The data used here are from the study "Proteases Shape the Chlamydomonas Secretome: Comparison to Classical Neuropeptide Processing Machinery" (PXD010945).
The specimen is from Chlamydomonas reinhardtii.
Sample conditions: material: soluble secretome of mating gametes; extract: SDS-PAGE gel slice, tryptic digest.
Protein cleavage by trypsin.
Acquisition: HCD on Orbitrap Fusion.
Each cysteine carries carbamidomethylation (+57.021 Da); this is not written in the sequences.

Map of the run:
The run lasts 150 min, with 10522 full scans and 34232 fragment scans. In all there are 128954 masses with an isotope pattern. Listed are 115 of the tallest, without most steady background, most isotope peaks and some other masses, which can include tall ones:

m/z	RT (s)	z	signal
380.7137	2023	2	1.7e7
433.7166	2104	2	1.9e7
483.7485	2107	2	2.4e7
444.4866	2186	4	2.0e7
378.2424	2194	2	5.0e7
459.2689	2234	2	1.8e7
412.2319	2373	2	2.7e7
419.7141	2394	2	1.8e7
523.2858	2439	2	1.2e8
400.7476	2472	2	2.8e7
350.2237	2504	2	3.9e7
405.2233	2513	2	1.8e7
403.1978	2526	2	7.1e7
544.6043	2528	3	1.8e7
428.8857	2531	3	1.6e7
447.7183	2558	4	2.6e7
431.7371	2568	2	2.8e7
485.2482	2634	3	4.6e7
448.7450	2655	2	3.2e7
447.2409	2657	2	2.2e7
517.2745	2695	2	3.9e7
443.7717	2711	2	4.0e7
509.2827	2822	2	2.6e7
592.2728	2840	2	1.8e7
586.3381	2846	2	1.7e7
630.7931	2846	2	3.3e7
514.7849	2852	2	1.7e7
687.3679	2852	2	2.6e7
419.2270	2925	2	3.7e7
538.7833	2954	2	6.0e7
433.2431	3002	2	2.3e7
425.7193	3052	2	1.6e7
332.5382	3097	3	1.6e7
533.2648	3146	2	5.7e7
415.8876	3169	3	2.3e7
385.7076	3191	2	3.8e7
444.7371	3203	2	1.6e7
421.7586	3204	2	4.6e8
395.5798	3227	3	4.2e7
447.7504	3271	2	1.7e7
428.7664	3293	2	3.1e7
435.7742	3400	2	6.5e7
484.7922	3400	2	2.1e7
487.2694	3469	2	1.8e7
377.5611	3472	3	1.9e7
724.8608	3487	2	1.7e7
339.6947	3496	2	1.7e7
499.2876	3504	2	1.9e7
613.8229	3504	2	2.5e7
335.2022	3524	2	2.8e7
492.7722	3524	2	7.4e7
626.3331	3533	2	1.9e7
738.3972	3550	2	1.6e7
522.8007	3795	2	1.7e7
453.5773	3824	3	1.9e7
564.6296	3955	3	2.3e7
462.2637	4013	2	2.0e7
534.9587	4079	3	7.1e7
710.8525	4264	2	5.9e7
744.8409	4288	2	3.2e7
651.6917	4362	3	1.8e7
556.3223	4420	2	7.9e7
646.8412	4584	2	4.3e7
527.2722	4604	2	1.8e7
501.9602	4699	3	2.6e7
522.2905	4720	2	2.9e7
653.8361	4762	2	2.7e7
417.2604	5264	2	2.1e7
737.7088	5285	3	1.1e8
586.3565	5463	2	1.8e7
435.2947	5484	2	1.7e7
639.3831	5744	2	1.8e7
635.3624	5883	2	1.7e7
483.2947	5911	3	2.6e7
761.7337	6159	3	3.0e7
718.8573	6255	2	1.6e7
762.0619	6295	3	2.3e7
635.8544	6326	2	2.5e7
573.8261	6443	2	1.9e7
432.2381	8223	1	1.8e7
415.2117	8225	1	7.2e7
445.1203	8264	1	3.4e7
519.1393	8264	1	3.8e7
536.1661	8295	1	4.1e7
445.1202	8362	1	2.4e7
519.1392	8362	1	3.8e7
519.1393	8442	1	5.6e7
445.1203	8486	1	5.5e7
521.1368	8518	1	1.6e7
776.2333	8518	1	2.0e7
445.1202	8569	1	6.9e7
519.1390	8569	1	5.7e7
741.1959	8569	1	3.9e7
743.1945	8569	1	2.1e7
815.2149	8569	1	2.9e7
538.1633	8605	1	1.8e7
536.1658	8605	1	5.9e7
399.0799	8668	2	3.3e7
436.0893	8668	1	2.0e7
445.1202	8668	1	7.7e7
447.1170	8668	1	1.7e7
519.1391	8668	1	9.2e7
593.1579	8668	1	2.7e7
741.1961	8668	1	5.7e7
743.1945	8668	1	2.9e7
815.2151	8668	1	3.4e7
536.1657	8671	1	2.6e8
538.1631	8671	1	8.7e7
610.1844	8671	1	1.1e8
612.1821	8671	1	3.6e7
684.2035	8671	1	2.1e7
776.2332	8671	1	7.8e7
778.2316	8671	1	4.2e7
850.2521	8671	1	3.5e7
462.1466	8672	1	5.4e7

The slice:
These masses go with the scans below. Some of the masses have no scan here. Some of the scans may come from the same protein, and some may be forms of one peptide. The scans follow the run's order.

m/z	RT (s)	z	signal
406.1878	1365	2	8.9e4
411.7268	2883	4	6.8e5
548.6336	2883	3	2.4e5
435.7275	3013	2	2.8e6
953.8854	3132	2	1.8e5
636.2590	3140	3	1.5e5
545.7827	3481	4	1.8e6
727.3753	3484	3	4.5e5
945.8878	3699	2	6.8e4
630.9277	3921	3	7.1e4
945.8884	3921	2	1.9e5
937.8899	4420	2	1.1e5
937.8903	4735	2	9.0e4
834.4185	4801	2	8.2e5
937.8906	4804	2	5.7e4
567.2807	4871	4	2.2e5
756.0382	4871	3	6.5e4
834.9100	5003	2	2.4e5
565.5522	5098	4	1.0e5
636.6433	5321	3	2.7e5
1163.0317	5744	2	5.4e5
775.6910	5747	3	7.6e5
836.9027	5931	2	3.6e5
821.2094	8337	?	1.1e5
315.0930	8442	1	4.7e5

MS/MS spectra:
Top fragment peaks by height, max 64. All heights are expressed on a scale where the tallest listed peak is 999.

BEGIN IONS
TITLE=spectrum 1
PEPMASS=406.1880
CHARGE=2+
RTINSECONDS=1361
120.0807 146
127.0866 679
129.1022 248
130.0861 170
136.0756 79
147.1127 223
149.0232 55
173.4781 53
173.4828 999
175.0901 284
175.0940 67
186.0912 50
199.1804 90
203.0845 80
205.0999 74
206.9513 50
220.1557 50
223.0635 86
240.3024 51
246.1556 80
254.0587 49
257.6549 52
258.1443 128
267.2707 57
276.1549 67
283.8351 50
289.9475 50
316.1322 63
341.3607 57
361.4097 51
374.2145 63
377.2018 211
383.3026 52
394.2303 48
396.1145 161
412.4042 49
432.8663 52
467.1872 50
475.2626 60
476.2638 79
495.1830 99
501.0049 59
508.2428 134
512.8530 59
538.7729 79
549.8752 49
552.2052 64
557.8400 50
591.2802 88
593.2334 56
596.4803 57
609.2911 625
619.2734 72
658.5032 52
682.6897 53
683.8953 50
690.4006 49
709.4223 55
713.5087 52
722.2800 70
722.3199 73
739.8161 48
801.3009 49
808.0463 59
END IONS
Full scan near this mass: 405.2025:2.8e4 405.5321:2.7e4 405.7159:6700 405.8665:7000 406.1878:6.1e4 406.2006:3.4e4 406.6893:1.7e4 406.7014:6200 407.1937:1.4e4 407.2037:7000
Fragment matches:
609.29,y_5
175.09,a_2
129.10,y_1-H2O
147.11,y_1
377.20,y_3
130.09,y_1-NH3
508.24,y_4
258.14,y_2-H2O
591.28,y_5-H2O
203.08,b_2
722.32,y_6-H2O
276.15,y_2
Match: AMTMTEK (prob. 99%)

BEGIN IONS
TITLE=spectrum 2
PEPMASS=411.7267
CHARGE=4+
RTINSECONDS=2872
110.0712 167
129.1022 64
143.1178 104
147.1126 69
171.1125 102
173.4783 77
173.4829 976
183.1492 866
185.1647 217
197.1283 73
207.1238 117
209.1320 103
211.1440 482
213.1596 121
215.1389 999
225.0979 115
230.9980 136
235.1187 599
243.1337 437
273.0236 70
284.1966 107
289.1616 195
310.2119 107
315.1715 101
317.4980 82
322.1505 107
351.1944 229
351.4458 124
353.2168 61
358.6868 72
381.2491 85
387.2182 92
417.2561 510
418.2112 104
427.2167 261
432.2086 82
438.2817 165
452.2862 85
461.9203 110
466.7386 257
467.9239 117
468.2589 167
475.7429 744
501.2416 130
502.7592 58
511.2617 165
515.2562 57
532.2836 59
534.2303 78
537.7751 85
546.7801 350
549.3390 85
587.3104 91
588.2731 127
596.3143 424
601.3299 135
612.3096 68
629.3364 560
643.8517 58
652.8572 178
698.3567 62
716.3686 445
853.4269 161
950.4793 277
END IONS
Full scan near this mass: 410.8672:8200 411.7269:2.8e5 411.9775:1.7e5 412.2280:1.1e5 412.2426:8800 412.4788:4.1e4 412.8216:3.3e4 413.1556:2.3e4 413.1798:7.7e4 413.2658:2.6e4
Fragment matches:
215.14,a_2
183.15,int(PL-CO)
475.74,y_8++
235.12,int(PH)
629.34,y_5
417.26,y_3
211.14,int(PL)
716.37,y_6
243.13,b_2
596.31,y_11++
546.78,y_10++
950.48,y_8
427.22,y_7++
466.74,y_8-H2O++
351.19,y_13++++
185.16,int(LV-CO)
652.86,y_12++
110.07,Imm-H
468.26,y_13+++ 13C
511.26,y_9++
853.43,y_7
351.45,y_13++++ 13C
213.16,int(LV)
207.12,int(PH-CO)
467.92,y_13+++
225.10,int(HS)
284.20,int(LVA)
310.21,int(PLV)
322.15,int(PHS)
418.21,y_7-H2O++
143.12,int(VA-CO)
209.13,y_3++
171.11,int(VA)
315.17,y_5++
587.31,y_11-H2O++
452.29,int(PLVAA)
537.78,y_10-H2O++
381.25,int(PLVA)
549.34,int(PLVAAP)
317.50,y_8+++
534.23,int(PHSPD)
358.69,y_6++
147.11,y_1
612.31,y_5-NH3
129.10,y_1-H2O
698.36,y_6-H2O
532.28,y_4
643.85,y_12-H2O++
515.26,y_4-NH3
Match: LEPLVAAPHSPDNRK (prob. 99%)

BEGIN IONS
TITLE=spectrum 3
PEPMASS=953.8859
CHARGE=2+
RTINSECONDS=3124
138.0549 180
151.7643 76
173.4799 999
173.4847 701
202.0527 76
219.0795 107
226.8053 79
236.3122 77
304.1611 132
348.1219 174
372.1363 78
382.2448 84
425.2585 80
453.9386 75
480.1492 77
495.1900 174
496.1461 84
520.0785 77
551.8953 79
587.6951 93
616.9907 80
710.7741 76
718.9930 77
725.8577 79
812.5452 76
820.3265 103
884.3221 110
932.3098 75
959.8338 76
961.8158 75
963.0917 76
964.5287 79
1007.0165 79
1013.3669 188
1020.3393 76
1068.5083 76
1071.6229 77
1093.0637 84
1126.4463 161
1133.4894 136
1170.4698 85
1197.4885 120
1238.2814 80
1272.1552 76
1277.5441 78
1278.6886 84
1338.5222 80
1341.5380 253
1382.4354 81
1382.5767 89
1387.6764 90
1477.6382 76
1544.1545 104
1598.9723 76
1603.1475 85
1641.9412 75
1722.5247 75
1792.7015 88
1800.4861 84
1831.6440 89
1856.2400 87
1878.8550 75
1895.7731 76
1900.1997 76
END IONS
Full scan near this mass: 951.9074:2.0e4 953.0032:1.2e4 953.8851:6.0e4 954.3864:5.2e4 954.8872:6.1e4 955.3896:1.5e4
Fragment matches:
1341.54,y_12
1013.37,y_8
495.19,b_4
348.12,b_3
1126.45,y_9
304.16,y_2
1197.49,y_10
884.32,y_7
219.08,b_2
Match: AM[+15.9949]EFAGSAIEGM[+31.9898]NMDER (prob. 45%); AM[+15.9949]EFAGSAIEGMNM[+31.9898]DER (prob. 45%)

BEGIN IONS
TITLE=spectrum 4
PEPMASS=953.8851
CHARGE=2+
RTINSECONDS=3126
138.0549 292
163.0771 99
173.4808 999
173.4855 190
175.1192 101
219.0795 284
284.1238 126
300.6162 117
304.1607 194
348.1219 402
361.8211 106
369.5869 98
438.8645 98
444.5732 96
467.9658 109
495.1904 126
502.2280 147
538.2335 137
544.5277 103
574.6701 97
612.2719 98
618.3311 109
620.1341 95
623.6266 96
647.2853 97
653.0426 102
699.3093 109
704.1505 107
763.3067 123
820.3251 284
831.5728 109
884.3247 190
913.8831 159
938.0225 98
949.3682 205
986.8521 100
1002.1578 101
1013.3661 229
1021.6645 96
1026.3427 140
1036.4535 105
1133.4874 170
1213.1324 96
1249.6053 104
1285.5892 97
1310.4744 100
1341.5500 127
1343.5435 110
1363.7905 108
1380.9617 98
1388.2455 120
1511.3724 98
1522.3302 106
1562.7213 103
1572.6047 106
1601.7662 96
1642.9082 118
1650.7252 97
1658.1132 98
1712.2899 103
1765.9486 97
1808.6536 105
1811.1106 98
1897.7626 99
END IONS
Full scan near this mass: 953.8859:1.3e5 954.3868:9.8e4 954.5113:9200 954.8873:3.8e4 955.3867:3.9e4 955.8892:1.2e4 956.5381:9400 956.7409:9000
Fragment matches:
348.12,b_3
219.08,b_2
1013.37,y_8
304.16,y_2
884.32,y_7
502.23,b_5-CH4SO
1341.55,y_12
495.19,b_4
284.12,b_3-CH4SO
763.31,b_8-H2O
175.12,y_1
Match: AM[+15.9949]EFAGSAIEGMNM[+31.9898]DER (prob. 45%); AM[+15.9949]EFAGSAIEGM[+31.9898]NMDER (prob. 40%)

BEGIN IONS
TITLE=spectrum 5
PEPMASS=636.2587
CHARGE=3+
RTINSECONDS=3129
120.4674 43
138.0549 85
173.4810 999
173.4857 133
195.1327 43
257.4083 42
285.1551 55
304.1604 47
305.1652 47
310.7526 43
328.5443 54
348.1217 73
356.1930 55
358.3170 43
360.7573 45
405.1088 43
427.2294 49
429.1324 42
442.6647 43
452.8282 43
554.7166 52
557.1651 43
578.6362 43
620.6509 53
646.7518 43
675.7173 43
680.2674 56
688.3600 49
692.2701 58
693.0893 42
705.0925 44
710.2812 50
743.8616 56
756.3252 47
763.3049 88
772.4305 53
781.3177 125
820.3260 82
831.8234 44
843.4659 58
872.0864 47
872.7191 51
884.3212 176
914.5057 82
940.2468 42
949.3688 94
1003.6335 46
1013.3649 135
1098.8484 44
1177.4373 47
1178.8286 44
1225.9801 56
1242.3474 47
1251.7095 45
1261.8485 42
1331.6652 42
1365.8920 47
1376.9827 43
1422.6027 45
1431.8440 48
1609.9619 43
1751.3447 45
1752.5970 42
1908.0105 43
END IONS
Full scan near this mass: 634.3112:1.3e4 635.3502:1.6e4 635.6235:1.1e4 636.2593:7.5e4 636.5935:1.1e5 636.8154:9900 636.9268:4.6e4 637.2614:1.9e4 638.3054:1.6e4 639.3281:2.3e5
Fragment matches:
884.32,y_7
1013.36,y_8
781.32,b_8
763.30,b_8-H2O
348.12,b_3
692.27,b_7-H2O
554.72,y_9-H2O++
710.28,b_7
304.16,y_2
442.66,y_7++
Match: AM[+15.9949]EFAGSAIEGM[+31.9898]NMDER (prob. 25%); AM[+15.9949]EFAGSAIEGMNM[+31.9898]DER (prob. 15%)

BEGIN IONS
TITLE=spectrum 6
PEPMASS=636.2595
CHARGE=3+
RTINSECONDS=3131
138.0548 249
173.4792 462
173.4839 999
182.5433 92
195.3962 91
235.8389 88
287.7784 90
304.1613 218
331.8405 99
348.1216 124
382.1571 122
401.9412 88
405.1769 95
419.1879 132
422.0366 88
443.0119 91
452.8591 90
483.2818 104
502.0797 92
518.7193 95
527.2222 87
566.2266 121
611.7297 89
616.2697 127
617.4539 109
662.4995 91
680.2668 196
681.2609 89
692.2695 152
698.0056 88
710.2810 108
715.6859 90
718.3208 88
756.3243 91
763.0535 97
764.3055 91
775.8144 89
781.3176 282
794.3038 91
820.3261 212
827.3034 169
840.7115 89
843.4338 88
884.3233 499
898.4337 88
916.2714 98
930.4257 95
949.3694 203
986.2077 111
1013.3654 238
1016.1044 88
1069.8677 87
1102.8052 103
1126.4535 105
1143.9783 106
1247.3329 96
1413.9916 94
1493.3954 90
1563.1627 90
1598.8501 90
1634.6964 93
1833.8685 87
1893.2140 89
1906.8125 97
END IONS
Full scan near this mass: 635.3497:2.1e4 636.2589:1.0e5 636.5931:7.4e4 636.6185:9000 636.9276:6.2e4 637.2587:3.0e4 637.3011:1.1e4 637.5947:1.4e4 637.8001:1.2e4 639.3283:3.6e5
Fragment matches:
884.32,y_7
781.32,b_8
1013.37,y_8
304.16,y_2
827.30,y_6
692.27,b_7-H2O
419.19,y_3
348.12,b_3
566.23,b_5
710.28,b_7
1126.45,y_9
405.18,int(EFAG)
Match: AM[+15.9949]EFAGSAIEGMNM[+31.9898]DER (prob. 60%); AM[+15.9949]EFAGSAIEGM[+31.9898]NMDER (prob. 30%)

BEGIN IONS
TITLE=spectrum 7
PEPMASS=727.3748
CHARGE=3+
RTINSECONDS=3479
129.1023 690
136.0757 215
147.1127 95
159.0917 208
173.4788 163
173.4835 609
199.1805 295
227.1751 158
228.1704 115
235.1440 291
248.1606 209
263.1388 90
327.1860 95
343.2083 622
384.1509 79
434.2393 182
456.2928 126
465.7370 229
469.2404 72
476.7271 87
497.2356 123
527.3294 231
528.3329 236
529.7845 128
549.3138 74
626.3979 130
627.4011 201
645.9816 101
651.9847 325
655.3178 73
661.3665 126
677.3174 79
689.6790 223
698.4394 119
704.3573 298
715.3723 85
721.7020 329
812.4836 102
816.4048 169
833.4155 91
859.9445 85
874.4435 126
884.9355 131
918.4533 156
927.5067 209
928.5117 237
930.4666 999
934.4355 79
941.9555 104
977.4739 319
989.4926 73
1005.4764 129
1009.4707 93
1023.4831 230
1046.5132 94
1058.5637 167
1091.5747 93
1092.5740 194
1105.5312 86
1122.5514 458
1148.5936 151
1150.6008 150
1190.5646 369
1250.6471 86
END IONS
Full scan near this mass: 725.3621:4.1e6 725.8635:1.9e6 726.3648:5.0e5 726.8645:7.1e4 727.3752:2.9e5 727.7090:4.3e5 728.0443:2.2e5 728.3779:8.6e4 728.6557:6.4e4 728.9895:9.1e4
Fragment matches:
930.47,y_8
129.10,y_1-H2O
1122.55,b_11
721.70,prec-NH3+++
651.98,y_18+++
977.47,y_18++
199.18,a_2
1023.48,b_10
465.74,y_8++
689.68,y_19+++
248.16,y_2
159.09,Imm-W
434.24,y_3
816.40,y_15++
1058.56,y_9
227.18,b_2
884.94,y_16++
1005.48,b_10-H2O
529.78,y_9++
661.37,y_5
497.24,int(PGDNI)
228.17,int(VK)
941.96,y_17++
147.11,y_1
833.42,y_7
476.73,b_9++
1250.65,b_12
1105.53,b_11-NH3
715.37,y_13++
384.15,int(PGDN)
934.44,b_9-H2O
549.31,b_5
Match: ILANHSDNSAVKPGDNIWTK (prob. 99%)

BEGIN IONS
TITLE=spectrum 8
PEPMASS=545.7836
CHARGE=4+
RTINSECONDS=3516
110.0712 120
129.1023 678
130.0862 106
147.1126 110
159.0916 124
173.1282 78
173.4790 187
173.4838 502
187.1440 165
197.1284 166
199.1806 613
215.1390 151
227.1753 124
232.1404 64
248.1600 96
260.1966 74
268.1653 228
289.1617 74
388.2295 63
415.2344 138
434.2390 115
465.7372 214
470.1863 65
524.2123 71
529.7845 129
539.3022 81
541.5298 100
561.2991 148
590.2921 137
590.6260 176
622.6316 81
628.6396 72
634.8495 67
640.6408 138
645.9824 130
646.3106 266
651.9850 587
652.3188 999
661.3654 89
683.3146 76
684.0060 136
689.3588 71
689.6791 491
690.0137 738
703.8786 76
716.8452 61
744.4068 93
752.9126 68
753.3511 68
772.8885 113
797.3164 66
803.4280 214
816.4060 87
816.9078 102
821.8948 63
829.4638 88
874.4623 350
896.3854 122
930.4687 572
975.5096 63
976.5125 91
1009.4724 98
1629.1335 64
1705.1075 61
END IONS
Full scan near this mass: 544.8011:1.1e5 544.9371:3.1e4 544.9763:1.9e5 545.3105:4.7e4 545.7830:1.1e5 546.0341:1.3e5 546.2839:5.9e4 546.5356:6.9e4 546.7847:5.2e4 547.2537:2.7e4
The same neutral mass as scan 7, in a different charge state. The peaks in common include scan 7's y_3, y_5, y_8, y_8++, y_9++, y_15++, y_18+++ and y_19+++.
Fragment matches:
652.32,y_18+++ 13C
690.01,y_19+++ 13C
129.10,y_1-H2O
199.18,a_2
651.99,y_18+++
930.47,y_8
689.68,y_19+++
465.74,y_8++
590.63,y_16+++ 13C
590.29,y_16+++
529.78,y_9++
227.18,b_2
159.09,Imm-W
110.07,Imm-H
434.24,y_3
772.89,y_14++
147.11,y_1
130.09,y_1-NH3
816.91,y_15++ 13C
541.53,prec-NH3++++
248.16,y_2
661.37,y_5
816.41,y_15++
683.31,int(PGDNIW)
Match: ILANHSDNSAVKPGDNIWTK (prob. 99%)

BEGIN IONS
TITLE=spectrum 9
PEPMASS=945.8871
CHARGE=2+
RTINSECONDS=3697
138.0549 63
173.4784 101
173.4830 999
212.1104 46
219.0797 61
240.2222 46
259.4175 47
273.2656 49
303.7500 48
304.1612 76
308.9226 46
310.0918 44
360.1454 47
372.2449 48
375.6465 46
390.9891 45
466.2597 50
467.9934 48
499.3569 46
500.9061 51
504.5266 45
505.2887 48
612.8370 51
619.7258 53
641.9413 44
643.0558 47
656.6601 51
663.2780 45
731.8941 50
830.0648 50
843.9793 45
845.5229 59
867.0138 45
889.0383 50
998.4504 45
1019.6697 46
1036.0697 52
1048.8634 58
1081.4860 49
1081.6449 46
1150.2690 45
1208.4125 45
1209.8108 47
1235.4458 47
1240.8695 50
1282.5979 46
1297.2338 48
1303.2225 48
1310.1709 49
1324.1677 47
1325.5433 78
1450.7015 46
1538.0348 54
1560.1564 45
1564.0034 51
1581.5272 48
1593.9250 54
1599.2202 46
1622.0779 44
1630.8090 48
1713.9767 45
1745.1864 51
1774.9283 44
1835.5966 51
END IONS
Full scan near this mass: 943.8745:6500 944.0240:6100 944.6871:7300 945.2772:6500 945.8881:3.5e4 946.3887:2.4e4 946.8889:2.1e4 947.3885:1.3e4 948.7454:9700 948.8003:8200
Fragment matches:
1325.54,b_13
304.16,y_2
219.08,b_2
663.28,y_12++
Match: AM[+15.9949]EFAGSAIEGMNM[+15.9949]DER (prob. 45%); AM[+15.9949]EFAGSAIEGM[+15.9949]NMDER (prob. 45%)

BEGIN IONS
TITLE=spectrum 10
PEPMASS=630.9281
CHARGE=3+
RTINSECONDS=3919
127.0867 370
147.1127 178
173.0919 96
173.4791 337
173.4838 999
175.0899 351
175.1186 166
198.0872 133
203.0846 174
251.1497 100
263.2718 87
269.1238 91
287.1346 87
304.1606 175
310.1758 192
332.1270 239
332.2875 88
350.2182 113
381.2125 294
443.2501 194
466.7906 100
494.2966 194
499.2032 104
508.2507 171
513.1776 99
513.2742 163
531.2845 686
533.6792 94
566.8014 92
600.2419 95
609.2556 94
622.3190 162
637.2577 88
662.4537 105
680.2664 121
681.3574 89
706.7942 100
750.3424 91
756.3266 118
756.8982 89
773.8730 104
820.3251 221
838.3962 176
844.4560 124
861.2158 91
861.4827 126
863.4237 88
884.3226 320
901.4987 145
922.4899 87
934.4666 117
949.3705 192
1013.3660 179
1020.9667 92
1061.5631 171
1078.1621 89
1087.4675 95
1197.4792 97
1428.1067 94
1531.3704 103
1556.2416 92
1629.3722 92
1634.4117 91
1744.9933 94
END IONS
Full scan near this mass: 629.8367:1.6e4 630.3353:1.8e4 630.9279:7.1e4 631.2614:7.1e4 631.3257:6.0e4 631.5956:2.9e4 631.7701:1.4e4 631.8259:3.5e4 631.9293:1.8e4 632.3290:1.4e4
Fragment matches:
175.09,a_2
884.32,y_7
332.13,b_3
820.33,y_7-CH4SO
949.37,y_8-CH4SO
1013.37,y_8
304.16,y_2
203.08,b_2
175.12,y_1
680.27,y_5
706.79,y_13++
1197.48,y_10
287.13,y_2-NH3
Match: AMEFAGSAIEGM[+15.9949]NM[+15.9949]DER (prob. 99%)

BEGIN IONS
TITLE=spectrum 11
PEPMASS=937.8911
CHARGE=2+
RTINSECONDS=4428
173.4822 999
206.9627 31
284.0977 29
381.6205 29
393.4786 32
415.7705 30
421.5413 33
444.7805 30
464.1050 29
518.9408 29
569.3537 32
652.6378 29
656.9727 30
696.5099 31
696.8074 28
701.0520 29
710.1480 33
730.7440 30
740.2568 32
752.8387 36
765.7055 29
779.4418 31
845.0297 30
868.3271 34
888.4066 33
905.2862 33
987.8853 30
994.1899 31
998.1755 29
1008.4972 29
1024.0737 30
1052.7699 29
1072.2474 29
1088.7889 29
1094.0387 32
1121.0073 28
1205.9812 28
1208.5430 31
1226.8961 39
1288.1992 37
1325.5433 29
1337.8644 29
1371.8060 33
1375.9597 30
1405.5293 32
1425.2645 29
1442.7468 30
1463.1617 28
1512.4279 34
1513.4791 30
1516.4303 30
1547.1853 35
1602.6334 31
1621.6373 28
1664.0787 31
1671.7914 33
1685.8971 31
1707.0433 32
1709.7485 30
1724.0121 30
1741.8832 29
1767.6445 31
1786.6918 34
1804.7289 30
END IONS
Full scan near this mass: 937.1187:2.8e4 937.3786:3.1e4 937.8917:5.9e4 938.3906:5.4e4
Fragment matches:
868.33,y_7
1786.69,y_16-NH3
1325.54,y_12
Match: AMEFAGSAIEGMNM[+15.9949]DER (prob. 30%); AMEFAGSAIEGM[+15.9949]NMDER (prob. 25%)

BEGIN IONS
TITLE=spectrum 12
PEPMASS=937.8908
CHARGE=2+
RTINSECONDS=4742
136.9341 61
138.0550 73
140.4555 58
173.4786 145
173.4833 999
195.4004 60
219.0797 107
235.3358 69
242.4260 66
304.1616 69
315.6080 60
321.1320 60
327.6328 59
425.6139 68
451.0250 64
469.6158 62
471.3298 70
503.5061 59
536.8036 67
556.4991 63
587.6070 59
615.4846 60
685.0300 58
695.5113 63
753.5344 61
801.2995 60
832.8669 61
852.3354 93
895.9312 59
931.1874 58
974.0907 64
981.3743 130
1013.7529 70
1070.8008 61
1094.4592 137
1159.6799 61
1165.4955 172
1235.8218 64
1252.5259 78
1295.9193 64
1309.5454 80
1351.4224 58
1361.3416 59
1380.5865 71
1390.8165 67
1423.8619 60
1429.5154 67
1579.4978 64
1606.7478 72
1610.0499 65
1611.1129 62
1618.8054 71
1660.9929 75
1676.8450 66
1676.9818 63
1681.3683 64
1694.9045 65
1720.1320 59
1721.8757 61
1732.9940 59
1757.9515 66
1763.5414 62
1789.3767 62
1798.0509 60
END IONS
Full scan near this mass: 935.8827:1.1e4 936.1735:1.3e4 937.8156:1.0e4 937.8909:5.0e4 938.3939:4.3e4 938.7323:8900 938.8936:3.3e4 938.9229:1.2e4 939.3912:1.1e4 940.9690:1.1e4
Fragment matches:
1165.50,y_10
1094.46,y_9
981.37,y_8
219.08,b_2
852.34,y_7
1309.55,y_12
1252.53,y_11
1380.59,y_13
304.16,y_2
Match: AM[+15.9949]EFAGSAIEGMNMDER (prob. 99%)

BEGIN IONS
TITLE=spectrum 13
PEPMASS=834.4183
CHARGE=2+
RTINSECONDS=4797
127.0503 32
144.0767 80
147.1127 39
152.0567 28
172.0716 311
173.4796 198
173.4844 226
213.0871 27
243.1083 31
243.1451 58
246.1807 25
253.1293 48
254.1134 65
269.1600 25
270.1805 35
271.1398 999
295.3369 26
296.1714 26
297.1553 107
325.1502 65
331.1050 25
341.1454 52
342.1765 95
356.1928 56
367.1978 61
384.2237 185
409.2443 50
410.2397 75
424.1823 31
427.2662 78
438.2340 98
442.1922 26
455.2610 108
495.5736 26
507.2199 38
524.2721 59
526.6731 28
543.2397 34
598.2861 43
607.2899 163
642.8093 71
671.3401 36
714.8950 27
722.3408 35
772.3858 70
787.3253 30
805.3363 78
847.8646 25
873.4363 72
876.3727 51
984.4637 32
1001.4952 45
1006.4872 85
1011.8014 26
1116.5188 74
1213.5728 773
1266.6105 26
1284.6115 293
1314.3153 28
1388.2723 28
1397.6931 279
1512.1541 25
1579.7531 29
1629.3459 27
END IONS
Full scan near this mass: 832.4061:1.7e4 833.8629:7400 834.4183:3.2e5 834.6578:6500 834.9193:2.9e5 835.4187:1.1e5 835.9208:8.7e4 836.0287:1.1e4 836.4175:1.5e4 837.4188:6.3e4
Fragment matches:
271.14,b_3
1213.57,y_10
172.07,b_2
1284.61,y_11
1397.69,y_12
384.22,b_4
607.29,y_10++
455.26,b_5
438.23,b_5-NH3
144.08,a_2
427.27,a_5
1116.52,y_9
873.44,y_7
642.81,y_11++
772.39,y_6
254.11,b_3-NH3
367.20,b_4-NH3
524.27,y_4
243.15,a_3
341.15,int(PDQ)
409.24,y_3
253.13,b_3-H2O
1001.50,y_8
598.29,y_10-H2O++
147.11,y_1
671.34,y_5
270.18,int(GVI)
543.24,int(PDQTT)
984.46,y_8-NH3
213.09,int(PD)
1266.61,y_11-H2O
442.19,int(PDQT)
246.18,y_2
Match: NGVIAPDQTTFDYVK (prob. 99%)

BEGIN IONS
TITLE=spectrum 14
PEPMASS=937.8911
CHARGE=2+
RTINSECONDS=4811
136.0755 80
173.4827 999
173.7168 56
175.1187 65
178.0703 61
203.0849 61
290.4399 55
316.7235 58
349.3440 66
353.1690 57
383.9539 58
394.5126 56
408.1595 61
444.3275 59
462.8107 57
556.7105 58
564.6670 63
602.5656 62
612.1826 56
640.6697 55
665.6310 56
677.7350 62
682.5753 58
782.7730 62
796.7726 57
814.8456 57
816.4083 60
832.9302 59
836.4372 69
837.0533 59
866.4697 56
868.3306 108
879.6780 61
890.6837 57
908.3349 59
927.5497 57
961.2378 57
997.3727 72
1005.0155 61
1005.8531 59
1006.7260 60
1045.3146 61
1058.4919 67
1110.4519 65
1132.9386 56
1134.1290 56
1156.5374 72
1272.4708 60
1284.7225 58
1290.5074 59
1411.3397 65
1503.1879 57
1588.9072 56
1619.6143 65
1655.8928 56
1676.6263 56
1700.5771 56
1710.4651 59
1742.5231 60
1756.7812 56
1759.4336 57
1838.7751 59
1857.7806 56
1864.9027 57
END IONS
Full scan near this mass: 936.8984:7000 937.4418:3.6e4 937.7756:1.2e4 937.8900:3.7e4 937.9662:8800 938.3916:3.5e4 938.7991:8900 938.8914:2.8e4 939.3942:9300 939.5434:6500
Against scan 10, the neutral mass is about 15.99 Da lighter. Shared peaks include that scan's b_2 and y_1. Shifted by that mass: scan 10's y_7 to 868.33, y_8 to 997.37.
Fragment matches:
868.33,y_7
997.37,y_8
1110.45,y_9
175.12,y_1
203.08,b_2
Match: AMEFAGSAIEGMNM[+15.9949]DER (prob. 50%); AMEFAGSAIEGM[+15.9949]NMDER (prob. 40%)

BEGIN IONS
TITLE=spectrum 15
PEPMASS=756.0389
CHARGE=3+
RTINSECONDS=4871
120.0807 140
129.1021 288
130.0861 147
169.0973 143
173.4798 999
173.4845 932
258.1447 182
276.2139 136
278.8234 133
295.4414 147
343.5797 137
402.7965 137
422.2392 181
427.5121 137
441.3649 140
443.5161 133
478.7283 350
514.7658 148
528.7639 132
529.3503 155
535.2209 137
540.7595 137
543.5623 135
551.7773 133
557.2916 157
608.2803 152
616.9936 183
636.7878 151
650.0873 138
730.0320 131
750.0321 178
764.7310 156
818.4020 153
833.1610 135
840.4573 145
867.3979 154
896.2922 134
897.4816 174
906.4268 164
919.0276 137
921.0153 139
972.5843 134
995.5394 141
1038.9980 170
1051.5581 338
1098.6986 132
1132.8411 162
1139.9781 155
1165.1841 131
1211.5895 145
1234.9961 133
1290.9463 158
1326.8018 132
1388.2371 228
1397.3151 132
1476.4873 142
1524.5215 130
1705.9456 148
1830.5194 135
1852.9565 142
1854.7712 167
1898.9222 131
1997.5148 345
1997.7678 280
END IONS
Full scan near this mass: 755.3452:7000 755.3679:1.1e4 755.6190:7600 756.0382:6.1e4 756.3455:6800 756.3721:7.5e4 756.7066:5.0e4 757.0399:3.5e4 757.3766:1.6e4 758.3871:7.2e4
Fragment matches:
478.73,b_8++
1051.56,y_10
129.10,y_1-H2O
258.14,y_2-NH3
422.24,y_3
750.03,prec-H2O+++
897.48,y_8
608.28,b_10++
636.79,b_11++
130.09,y_1-NH3
1211.59,y_11
840.46,y_7
120.08,Imm-F
Match: VDKLM[+15.9949]THDVCGPGTFGIFQK (prob. 90%)

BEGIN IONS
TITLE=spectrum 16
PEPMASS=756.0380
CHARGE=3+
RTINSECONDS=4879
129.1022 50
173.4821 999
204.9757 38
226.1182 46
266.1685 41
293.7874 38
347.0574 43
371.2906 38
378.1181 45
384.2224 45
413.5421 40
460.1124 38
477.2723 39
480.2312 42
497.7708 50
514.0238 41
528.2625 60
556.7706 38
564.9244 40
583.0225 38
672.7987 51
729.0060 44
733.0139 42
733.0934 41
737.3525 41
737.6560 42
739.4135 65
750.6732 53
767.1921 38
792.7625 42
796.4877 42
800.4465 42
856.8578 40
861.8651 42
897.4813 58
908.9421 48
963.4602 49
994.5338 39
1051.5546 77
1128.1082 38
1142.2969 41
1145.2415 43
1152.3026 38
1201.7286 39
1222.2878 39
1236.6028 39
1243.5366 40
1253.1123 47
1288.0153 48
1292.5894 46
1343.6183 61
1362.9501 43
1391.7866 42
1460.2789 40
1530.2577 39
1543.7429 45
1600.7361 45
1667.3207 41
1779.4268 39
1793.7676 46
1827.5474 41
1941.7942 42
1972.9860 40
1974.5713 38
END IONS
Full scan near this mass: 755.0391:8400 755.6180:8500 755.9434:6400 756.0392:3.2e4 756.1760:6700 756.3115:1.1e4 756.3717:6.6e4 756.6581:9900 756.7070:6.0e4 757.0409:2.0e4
Fragment matches:
1051.55,y_10
739.41,y_6
528.26,b_9++
897.48,y_8
129.10,y_1-H2O
497.77,y_9++
994.53,y_9
Match: VDKLM[+15.9949]THDVCGPGTFGIFQK (prob. 90%)

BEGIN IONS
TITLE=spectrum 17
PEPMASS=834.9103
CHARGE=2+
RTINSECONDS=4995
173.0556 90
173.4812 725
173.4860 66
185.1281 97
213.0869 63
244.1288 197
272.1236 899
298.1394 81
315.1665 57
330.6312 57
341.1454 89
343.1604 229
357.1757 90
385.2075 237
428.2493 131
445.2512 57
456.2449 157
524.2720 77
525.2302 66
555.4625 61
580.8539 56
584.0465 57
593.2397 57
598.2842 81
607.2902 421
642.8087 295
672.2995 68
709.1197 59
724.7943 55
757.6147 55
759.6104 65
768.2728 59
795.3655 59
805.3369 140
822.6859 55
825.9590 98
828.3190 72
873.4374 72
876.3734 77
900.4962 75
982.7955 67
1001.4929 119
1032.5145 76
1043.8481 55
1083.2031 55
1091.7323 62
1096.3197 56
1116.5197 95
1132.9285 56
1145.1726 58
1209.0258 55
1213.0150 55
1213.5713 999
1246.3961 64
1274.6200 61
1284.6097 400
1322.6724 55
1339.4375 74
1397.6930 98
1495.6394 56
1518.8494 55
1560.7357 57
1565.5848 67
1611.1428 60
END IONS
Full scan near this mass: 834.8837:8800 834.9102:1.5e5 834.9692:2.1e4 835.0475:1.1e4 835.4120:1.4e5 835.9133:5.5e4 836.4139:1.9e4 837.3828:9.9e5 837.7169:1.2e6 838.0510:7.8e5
Relative to scan 13, this peptide measures about 0.98 Da heavier. The peaks in common include scan 13's y_7, y_8, y_9, y_10, y_10++, y_11, y_11++ and y_12. Shifted by that mass: that scan's b_2 to 173.06, b_3 to 272.12, b_4 to 385.21, b_5 to 456.24.
Fragment matches:
1213.57,y_10
272.12,b_3
607.29,y_10++
1284.61,y_11
642.81,y_11++
385.21,b_4
244.13,a_3
456.24,b_5
428.25,a_5
1001.49,y_8
1397.69,y_12
185.13,int(IA)
1116.52,y_9
173.06,b_2
341.15,int(PDQ)
598.28,y_10-H2O++
524.27,y_4
873.44,y_7
525.23,int(FDYV)
213.09,int(PD)
Match: N[+0.9840]GVIAPDQTTFDYVK (prob. 98%)

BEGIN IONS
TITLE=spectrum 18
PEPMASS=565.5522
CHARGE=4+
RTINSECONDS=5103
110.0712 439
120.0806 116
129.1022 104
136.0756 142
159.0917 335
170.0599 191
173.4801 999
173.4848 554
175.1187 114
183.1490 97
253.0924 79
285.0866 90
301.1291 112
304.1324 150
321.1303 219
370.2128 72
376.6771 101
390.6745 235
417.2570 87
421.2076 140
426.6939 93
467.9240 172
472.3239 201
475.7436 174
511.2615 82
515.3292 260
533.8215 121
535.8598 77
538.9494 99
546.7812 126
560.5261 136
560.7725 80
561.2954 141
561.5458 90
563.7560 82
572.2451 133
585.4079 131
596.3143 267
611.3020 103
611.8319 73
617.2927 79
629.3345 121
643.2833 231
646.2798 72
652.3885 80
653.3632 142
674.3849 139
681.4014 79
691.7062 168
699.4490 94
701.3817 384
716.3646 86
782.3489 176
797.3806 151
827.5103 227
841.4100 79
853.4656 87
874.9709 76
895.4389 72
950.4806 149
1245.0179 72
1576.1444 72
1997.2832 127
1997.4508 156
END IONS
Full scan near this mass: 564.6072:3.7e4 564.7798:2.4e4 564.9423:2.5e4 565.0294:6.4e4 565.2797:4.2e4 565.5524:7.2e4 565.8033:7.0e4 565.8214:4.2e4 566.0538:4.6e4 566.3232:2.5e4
Relative to scan 2, the neutral mass is about 615.30 Da heavier. The peaks in common include scan 2's y_5, y_6, y_8, y_8++, y_9++, y_10++, y_11++ and y_13+++.
Fragment matches:
110.07,Imm-H
701.38,y_13++
159.09,Imm-W
596.31,y_11++
475.74,y_8++
467.92,y_13+++
691.71,y_19+++
950.48,y_8
653.36,y_18+++
561.30,prec-NH3++++
421.21,b_7-NH3++
546.78,y_10++
629.33,y_5
129.10,y_1-H2O
561.55,prec-NH3++++ 13C
417.26,y_3
716.36,y_6
511.26,y_9++
841.41,b_7-NH3
Match: WDVSKLEPLVAAPHSPDNRK (prob. 99%)
Another precursor seems to contribute: HYNIDHAYEFINSHGLAVR [z=4] - y_1 175.12, b_2 301.13, y_5 515.33, b_5 643.28, y_6 652.39, y_8 853.47

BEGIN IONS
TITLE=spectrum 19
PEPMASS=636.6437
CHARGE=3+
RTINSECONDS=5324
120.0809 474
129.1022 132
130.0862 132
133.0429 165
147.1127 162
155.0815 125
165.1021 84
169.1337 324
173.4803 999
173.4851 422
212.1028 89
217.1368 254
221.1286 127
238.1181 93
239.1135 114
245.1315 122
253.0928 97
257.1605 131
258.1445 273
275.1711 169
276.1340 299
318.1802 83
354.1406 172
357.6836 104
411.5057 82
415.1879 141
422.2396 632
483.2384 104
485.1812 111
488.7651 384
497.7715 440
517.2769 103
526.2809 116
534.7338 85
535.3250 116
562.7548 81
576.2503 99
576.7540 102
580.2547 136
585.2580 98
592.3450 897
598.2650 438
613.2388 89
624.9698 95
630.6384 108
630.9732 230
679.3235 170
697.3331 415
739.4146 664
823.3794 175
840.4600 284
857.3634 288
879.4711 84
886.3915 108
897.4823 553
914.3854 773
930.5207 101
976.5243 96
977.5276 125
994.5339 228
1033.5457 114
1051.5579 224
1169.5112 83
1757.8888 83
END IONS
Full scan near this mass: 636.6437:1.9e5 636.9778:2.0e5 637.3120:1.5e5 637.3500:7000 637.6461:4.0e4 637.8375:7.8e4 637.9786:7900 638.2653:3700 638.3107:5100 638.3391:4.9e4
Against scan 16, this peptide measures about 358.18 Da lighter. Shared peaks include scan 16's y_6, y_8, y_9, y_9++ and y_10.
Fragment matches:
592.35,y_5
914.39,b_8
739.41,y_6
422.24,y_3
897.48,y_8
120.08,Imm-F
497.77,y_9++
598.27,b_5
697.33,b_6
488.77,y_9-H2O++
276.13,int(FQ)
857.36,b_7
840.46,y_7
258.14,y_2-NH3
217.14,a_2
630.97,prec-NH3+++
994.53,y_9
1051.56,y_10
354.14,int(THD)
679.32,b_6-H2O
275.17,y_2
133.04,Imm-C(cam)
147.11,y_1
580.25,b_5-H2O
129.10,y_1-H2O
130.09,y_1-NH3
257.16,y_2-H2O
155.08,int(GP)
245.13,b_2
535.33,y_4
526.28,y_10++
1033.55,y_10-H2O
239.11,int(TH)
485.18,int(MTHD)
630.64,prec-H2O+++
886.39,a_8
483.24,b_4
517.28,y_10-H2O++
576.75,b_11-H2O++ 13C
576.25,b_11-H2O++
585.26,b_11++
253.09,int(HD)
976.52,y_9-H2O
212.10,int(GPG)
534.73,b_10++
879.47,y_8-H2O
1169.51,b_11
318.18,int(FGI)
Match: LMTHDVCGPGTFGIFQK (prob. 99%)

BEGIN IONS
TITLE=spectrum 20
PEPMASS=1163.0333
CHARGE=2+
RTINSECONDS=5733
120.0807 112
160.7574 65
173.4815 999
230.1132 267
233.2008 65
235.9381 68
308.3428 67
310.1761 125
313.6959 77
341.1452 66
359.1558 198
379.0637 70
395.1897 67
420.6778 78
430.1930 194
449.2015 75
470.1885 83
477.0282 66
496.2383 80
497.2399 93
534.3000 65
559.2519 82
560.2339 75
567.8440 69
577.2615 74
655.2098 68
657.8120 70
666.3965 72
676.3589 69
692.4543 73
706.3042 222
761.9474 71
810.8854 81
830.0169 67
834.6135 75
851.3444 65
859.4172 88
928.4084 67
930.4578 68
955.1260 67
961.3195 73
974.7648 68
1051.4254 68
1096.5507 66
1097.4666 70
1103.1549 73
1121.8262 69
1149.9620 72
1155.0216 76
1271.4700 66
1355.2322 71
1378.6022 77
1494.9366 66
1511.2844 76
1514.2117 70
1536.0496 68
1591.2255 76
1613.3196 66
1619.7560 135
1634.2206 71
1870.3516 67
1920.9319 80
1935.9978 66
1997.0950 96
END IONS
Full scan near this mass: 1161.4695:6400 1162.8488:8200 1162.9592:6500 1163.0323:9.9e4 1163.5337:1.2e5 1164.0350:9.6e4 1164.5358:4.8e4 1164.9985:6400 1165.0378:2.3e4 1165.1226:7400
Fragment matches:
230.11,b_2
706.30,b_6
359.16,b_3
430.19,b_4
1619.76,y_15
310.18,y_2
120.08,Imm-F
859.42,y_7
559.25,b_5-H2O
496.24,y_4
560.23,b_5-NH3
577.26,b_5
930.46,y_8
341.15,b_3-H2O
Match: TQEAFEPVYSDGAASYIADYK (prob. 90%)

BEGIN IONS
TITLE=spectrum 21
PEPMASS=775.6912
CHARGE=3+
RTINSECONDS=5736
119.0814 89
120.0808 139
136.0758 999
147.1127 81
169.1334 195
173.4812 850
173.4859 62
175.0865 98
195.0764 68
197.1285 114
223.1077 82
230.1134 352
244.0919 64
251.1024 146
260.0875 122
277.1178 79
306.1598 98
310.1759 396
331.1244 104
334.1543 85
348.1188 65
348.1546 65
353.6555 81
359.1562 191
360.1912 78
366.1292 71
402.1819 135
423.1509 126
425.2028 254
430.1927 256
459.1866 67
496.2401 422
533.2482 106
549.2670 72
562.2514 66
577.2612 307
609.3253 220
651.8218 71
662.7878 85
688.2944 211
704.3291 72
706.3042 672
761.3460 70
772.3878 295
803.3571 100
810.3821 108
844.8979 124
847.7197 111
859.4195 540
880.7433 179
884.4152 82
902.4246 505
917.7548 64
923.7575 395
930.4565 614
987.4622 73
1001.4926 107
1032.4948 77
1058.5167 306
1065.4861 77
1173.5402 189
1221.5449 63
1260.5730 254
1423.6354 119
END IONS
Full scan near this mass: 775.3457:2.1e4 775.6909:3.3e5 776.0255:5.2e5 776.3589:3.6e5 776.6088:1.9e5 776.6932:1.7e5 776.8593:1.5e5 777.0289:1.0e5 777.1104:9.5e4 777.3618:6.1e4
The same neutral mass as scan 20, at another charge and at about the same time. Recurring here: scan 20's b_3, b_4, b_5, b_6, y_2, y_4, y_7 and y_8.
Fragment matches:
136.08,Imm-Y
706.30,b_6
930.46,y_8
859.42,y_7
902.42,b_8
496.24,y_4
310.18,y_2
230.11,b_2
577.26,b_5
1058.52,y_10
772.39,y_6
430.19,b_4
1260.57,y_12
425.20,y_3
609.33,y_5
688.29,b_6-H2O
169.13,int(PV-CO)
359.16,b_3
1173.54,y_11
251.10,int(YS)
120.08,Imm-F
423.15,int(YSDG)
260.09,int(SDG)
1423.64,y_13
197.13,int(PV)
810.38,y_15++
1001.49,y_9
331.12,int(SDGA)
803.36,b_7
223.11,int(YS-CO)
884.42,b_8-H2O
147.11,y_1
277.12,int(FE)
360.19,int(PVY)
1065.49,b_9
549.27,a_5
366.13,int(YSD)
562.25,int(PVYSD)
348.15,int(EAF)
348.12,int(YSD-H2O)
244.09,int(DGA)
Match: TQEAFEPVYSDGAASYIADYK (prob. 99%)

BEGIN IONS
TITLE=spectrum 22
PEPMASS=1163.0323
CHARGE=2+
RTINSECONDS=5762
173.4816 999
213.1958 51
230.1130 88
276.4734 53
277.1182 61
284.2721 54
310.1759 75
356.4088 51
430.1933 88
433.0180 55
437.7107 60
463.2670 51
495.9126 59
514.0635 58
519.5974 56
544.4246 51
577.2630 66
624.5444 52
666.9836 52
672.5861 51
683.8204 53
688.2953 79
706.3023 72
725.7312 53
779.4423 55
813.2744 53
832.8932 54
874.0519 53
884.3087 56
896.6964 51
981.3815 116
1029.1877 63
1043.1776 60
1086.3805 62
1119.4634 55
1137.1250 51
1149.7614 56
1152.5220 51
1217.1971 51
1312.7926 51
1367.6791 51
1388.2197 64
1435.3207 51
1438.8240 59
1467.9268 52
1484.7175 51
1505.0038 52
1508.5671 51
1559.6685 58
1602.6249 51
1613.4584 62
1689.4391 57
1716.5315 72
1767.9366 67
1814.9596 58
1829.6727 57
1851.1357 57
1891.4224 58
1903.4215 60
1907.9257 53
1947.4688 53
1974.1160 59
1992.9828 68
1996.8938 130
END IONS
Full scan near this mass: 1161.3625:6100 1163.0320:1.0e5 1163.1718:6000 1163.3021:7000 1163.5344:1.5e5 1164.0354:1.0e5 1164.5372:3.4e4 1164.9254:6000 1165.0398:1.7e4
The same neutral mass as scan 21, at another charge and at about the same time. Shared peaks include scan 21's b_2, b_4, b_5, b_6 and y_2.
Fragment matches:
230.11,b_2
430.19,b_4
688.30,b_6-H2O
310.18,y_2
706.30,b_6
577.26,b_5
1152.52,b_10
Match: TQEAFEPVYSDGAASYIADYK (prob. 90%)

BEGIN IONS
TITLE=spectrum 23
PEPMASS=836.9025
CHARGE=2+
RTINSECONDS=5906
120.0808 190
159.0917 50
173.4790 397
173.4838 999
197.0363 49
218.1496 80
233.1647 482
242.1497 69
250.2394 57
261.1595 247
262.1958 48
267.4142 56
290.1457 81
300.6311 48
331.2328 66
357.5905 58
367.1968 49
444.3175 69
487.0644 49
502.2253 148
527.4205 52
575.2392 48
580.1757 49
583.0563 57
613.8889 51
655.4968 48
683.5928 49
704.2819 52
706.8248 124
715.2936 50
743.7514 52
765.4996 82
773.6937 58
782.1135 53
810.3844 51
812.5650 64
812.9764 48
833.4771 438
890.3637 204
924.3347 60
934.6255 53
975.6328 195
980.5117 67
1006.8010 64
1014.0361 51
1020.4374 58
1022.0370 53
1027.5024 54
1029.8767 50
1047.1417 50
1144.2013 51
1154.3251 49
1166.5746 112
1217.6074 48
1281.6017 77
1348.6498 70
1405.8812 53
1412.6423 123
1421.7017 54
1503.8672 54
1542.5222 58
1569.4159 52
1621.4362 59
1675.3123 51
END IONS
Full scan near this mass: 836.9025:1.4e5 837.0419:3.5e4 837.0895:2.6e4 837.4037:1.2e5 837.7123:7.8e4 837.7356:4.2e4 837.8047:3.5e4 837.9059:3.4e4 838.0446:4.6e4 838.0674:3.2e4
Fragment matches:
233.16,a_2
833.48,y_7
261.16,b_2
120.08,Imm-F
706.82,y_12++
1412.64,y_12
1166.57,y_10
218.15,y_2
1281.60,y_11
1348.65,y_12-CH4SO
444.32,y_4
980.51,y_8
331.23,y_3
1217.61,y_11-CH4SO
Match: FIMDGEM[+15.9949]PEYLLAK (prob. 99%)

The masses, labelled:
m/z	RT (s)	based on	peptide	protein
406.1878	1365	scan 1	AMTMTEK	Aconitase/3-isopropylmalate dehydratase large subunit alpha/beta/alpha domain-containing protein (A8JG03)
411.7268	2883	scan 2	LEPLVAAPHSPDNRK	Aconitase/3-isopropylmalate dehydratase large subunit alpha/beta/alpha domain-containing protein (A8JG03)
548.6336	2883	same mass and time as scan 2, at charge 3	LEPLVAAPHSPDNRK	Aconitase/3-isopropylmalate dehydratase large subunit alpha/beta/alpha domain-containing protein (A8JG03)
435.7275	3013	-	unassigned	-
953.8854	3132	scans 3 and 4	AM[+15.9949]EFAGSAIEGMNM[+31.9898]DER (site uncertain)	Aconitase/3-isopropylmalate dehydratase large subunit alpha/beta/alpha domain-containing protein (A8JG03)
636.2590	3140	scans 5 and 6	AM[+15.9949]EFAGSAIEGMNM[+31.9898]DER (site uncertain)	Aconitase/3-isopropylmalate dehydratase large subunit alpha/beta/alpha domain-containing protein (A8JG03)
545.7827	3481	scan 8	ILANHSDNSAVKPGDNIWTK	Aconitase/3-isopropylmalate dehydratase large subunit alpha/beta/alpha domain-containing protein (A8JG03)
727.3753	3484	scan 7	ILANHSDNSAVKPGDNIWTK	Aconitase/3-isopropylmalate dehydratase large subunit alpha/beta/alpha domain-containing protein (A8JG03)
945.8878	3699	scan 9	AM[+15.9949]EFAGSAIEGMNM[+15.9949]DER (site uncertain)	Aconitase/3-isopropylmalate dehydratase large subunit alpha/beta/alpha domain-containing protein (A8JG03)
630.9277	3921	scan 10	AMEFAGSAIEGM[+15.9949]NM[+15.9949]DER	Aconitase/3-isopropylmalate dehydratase large subunit alpha/beta/alpha domain-containing protein (A8JG03)
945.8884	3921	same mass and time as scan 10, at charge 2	AMEFAGSAIEGM[+15.9949]NM[+15.9949]DER	Aconitase/3-isopropylmalate dehydratase large subunit alpha/beta/alpha domain-containing protein (A8JG03)
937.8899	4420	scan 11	AMEFAGSAIEGMNM[+15.9949]DER (only a guess)	Aconitase/3-isopropylmalate dehydratase large subunit alpha/beta/alpha domain-containing protein (A8JG03), if the peptide is right
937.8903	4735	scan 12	AM[+15.9949]EFAGSAIEGMNMDER	Aconitase/3-isopropylmalate dehydratase large subunit alpha/beta/alpha domain-containing protein (A8JG03)
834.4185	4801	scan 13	NGVIAPDQTTFDYVK	Aconitase/3-isopropylmalate dehydratase large subunit alpha/beta/alpha domain-containing protein (A8JG03)
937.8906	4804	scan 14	AMEFAGSAIEGMNM[+15.9949]DER (site uncertain)	Aconitase/3-isopropylmalate dehydratase large subunit alpha/beta/alpha domain-containing protein (A8JG03)
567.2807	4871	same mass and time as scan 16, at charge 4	VDKLM[+15.9949]THDVCGPGTFGIFQK	Aconitase/3-isopropylmalate dehydratase large subunit alpha/beta/alpha domain-containing protein (A8JG03)
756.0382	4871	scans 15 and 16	VDKLM[+15.9949]THDVCGPGTFGIFQK	Aconitase/3-isopropylmalate dehydratase large subunit alpha/beta/alpha domain-containing protein (A8JG03)
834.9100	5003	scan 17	N[+0.9840]GVIAPDQTTFDYVK	Aconitase/3-isopropylmalate dehydratase large subunit alpha/beta/alpha domain-containing protein (A8JG03)
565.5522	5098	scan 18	WDVSKLEPLVAAPHSPDNRK	Aconitase/3-isopropylmalate dehydratase large subunit alpha/beta/alpha domain-containing protein (A8JG03)
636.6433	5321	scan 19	LMTHDVCGPGTFGIFQK	Aconitase/3-isopropylmalate dehydratase large subunit alpha/beta/alpha domain-containing protein (A8JG03)
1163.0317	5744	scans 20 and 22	TQEAFEPVYSDGAASYIADYK	Aconitase/3-isopropylmalate dehydratase large subunit alpha/beta/alpha domain-containing protein (A8JG03)
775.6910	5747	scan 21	TQEAFEPVYSDGAASYIADYK	Aconitase/3-isopropylmalate dehydratase large subunit alpha/beta/alpha domain-containing protein (A8JG03)
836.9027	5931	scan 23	FIMDGEM[+15.9949]PEYLLAK	Aconitase/3-isopropylmalate dehydratase large subunit alpha/beta/alpha domain-containing protein (A8JG03)
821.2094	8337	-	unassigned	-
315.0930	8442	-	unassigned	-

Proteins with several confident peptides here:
- Scans 1, 2, 3, 4, 6, 7, 8, 9, 10, 12, 13, 14, 15, 16, 17, 18, 19, 20, 21, 22 and 23: 10 peptides of Aconitase/3-isopropylmalate dehydratase large subunit alpha/beta/alpha domain-containing protein (CHLRE_01g004500v5, A8JG03). These scans cover residues 45-91, 218-231, 250-266, 280-294 and 297-337 of its 487 residues. Scans 5 and 11 may belong here too.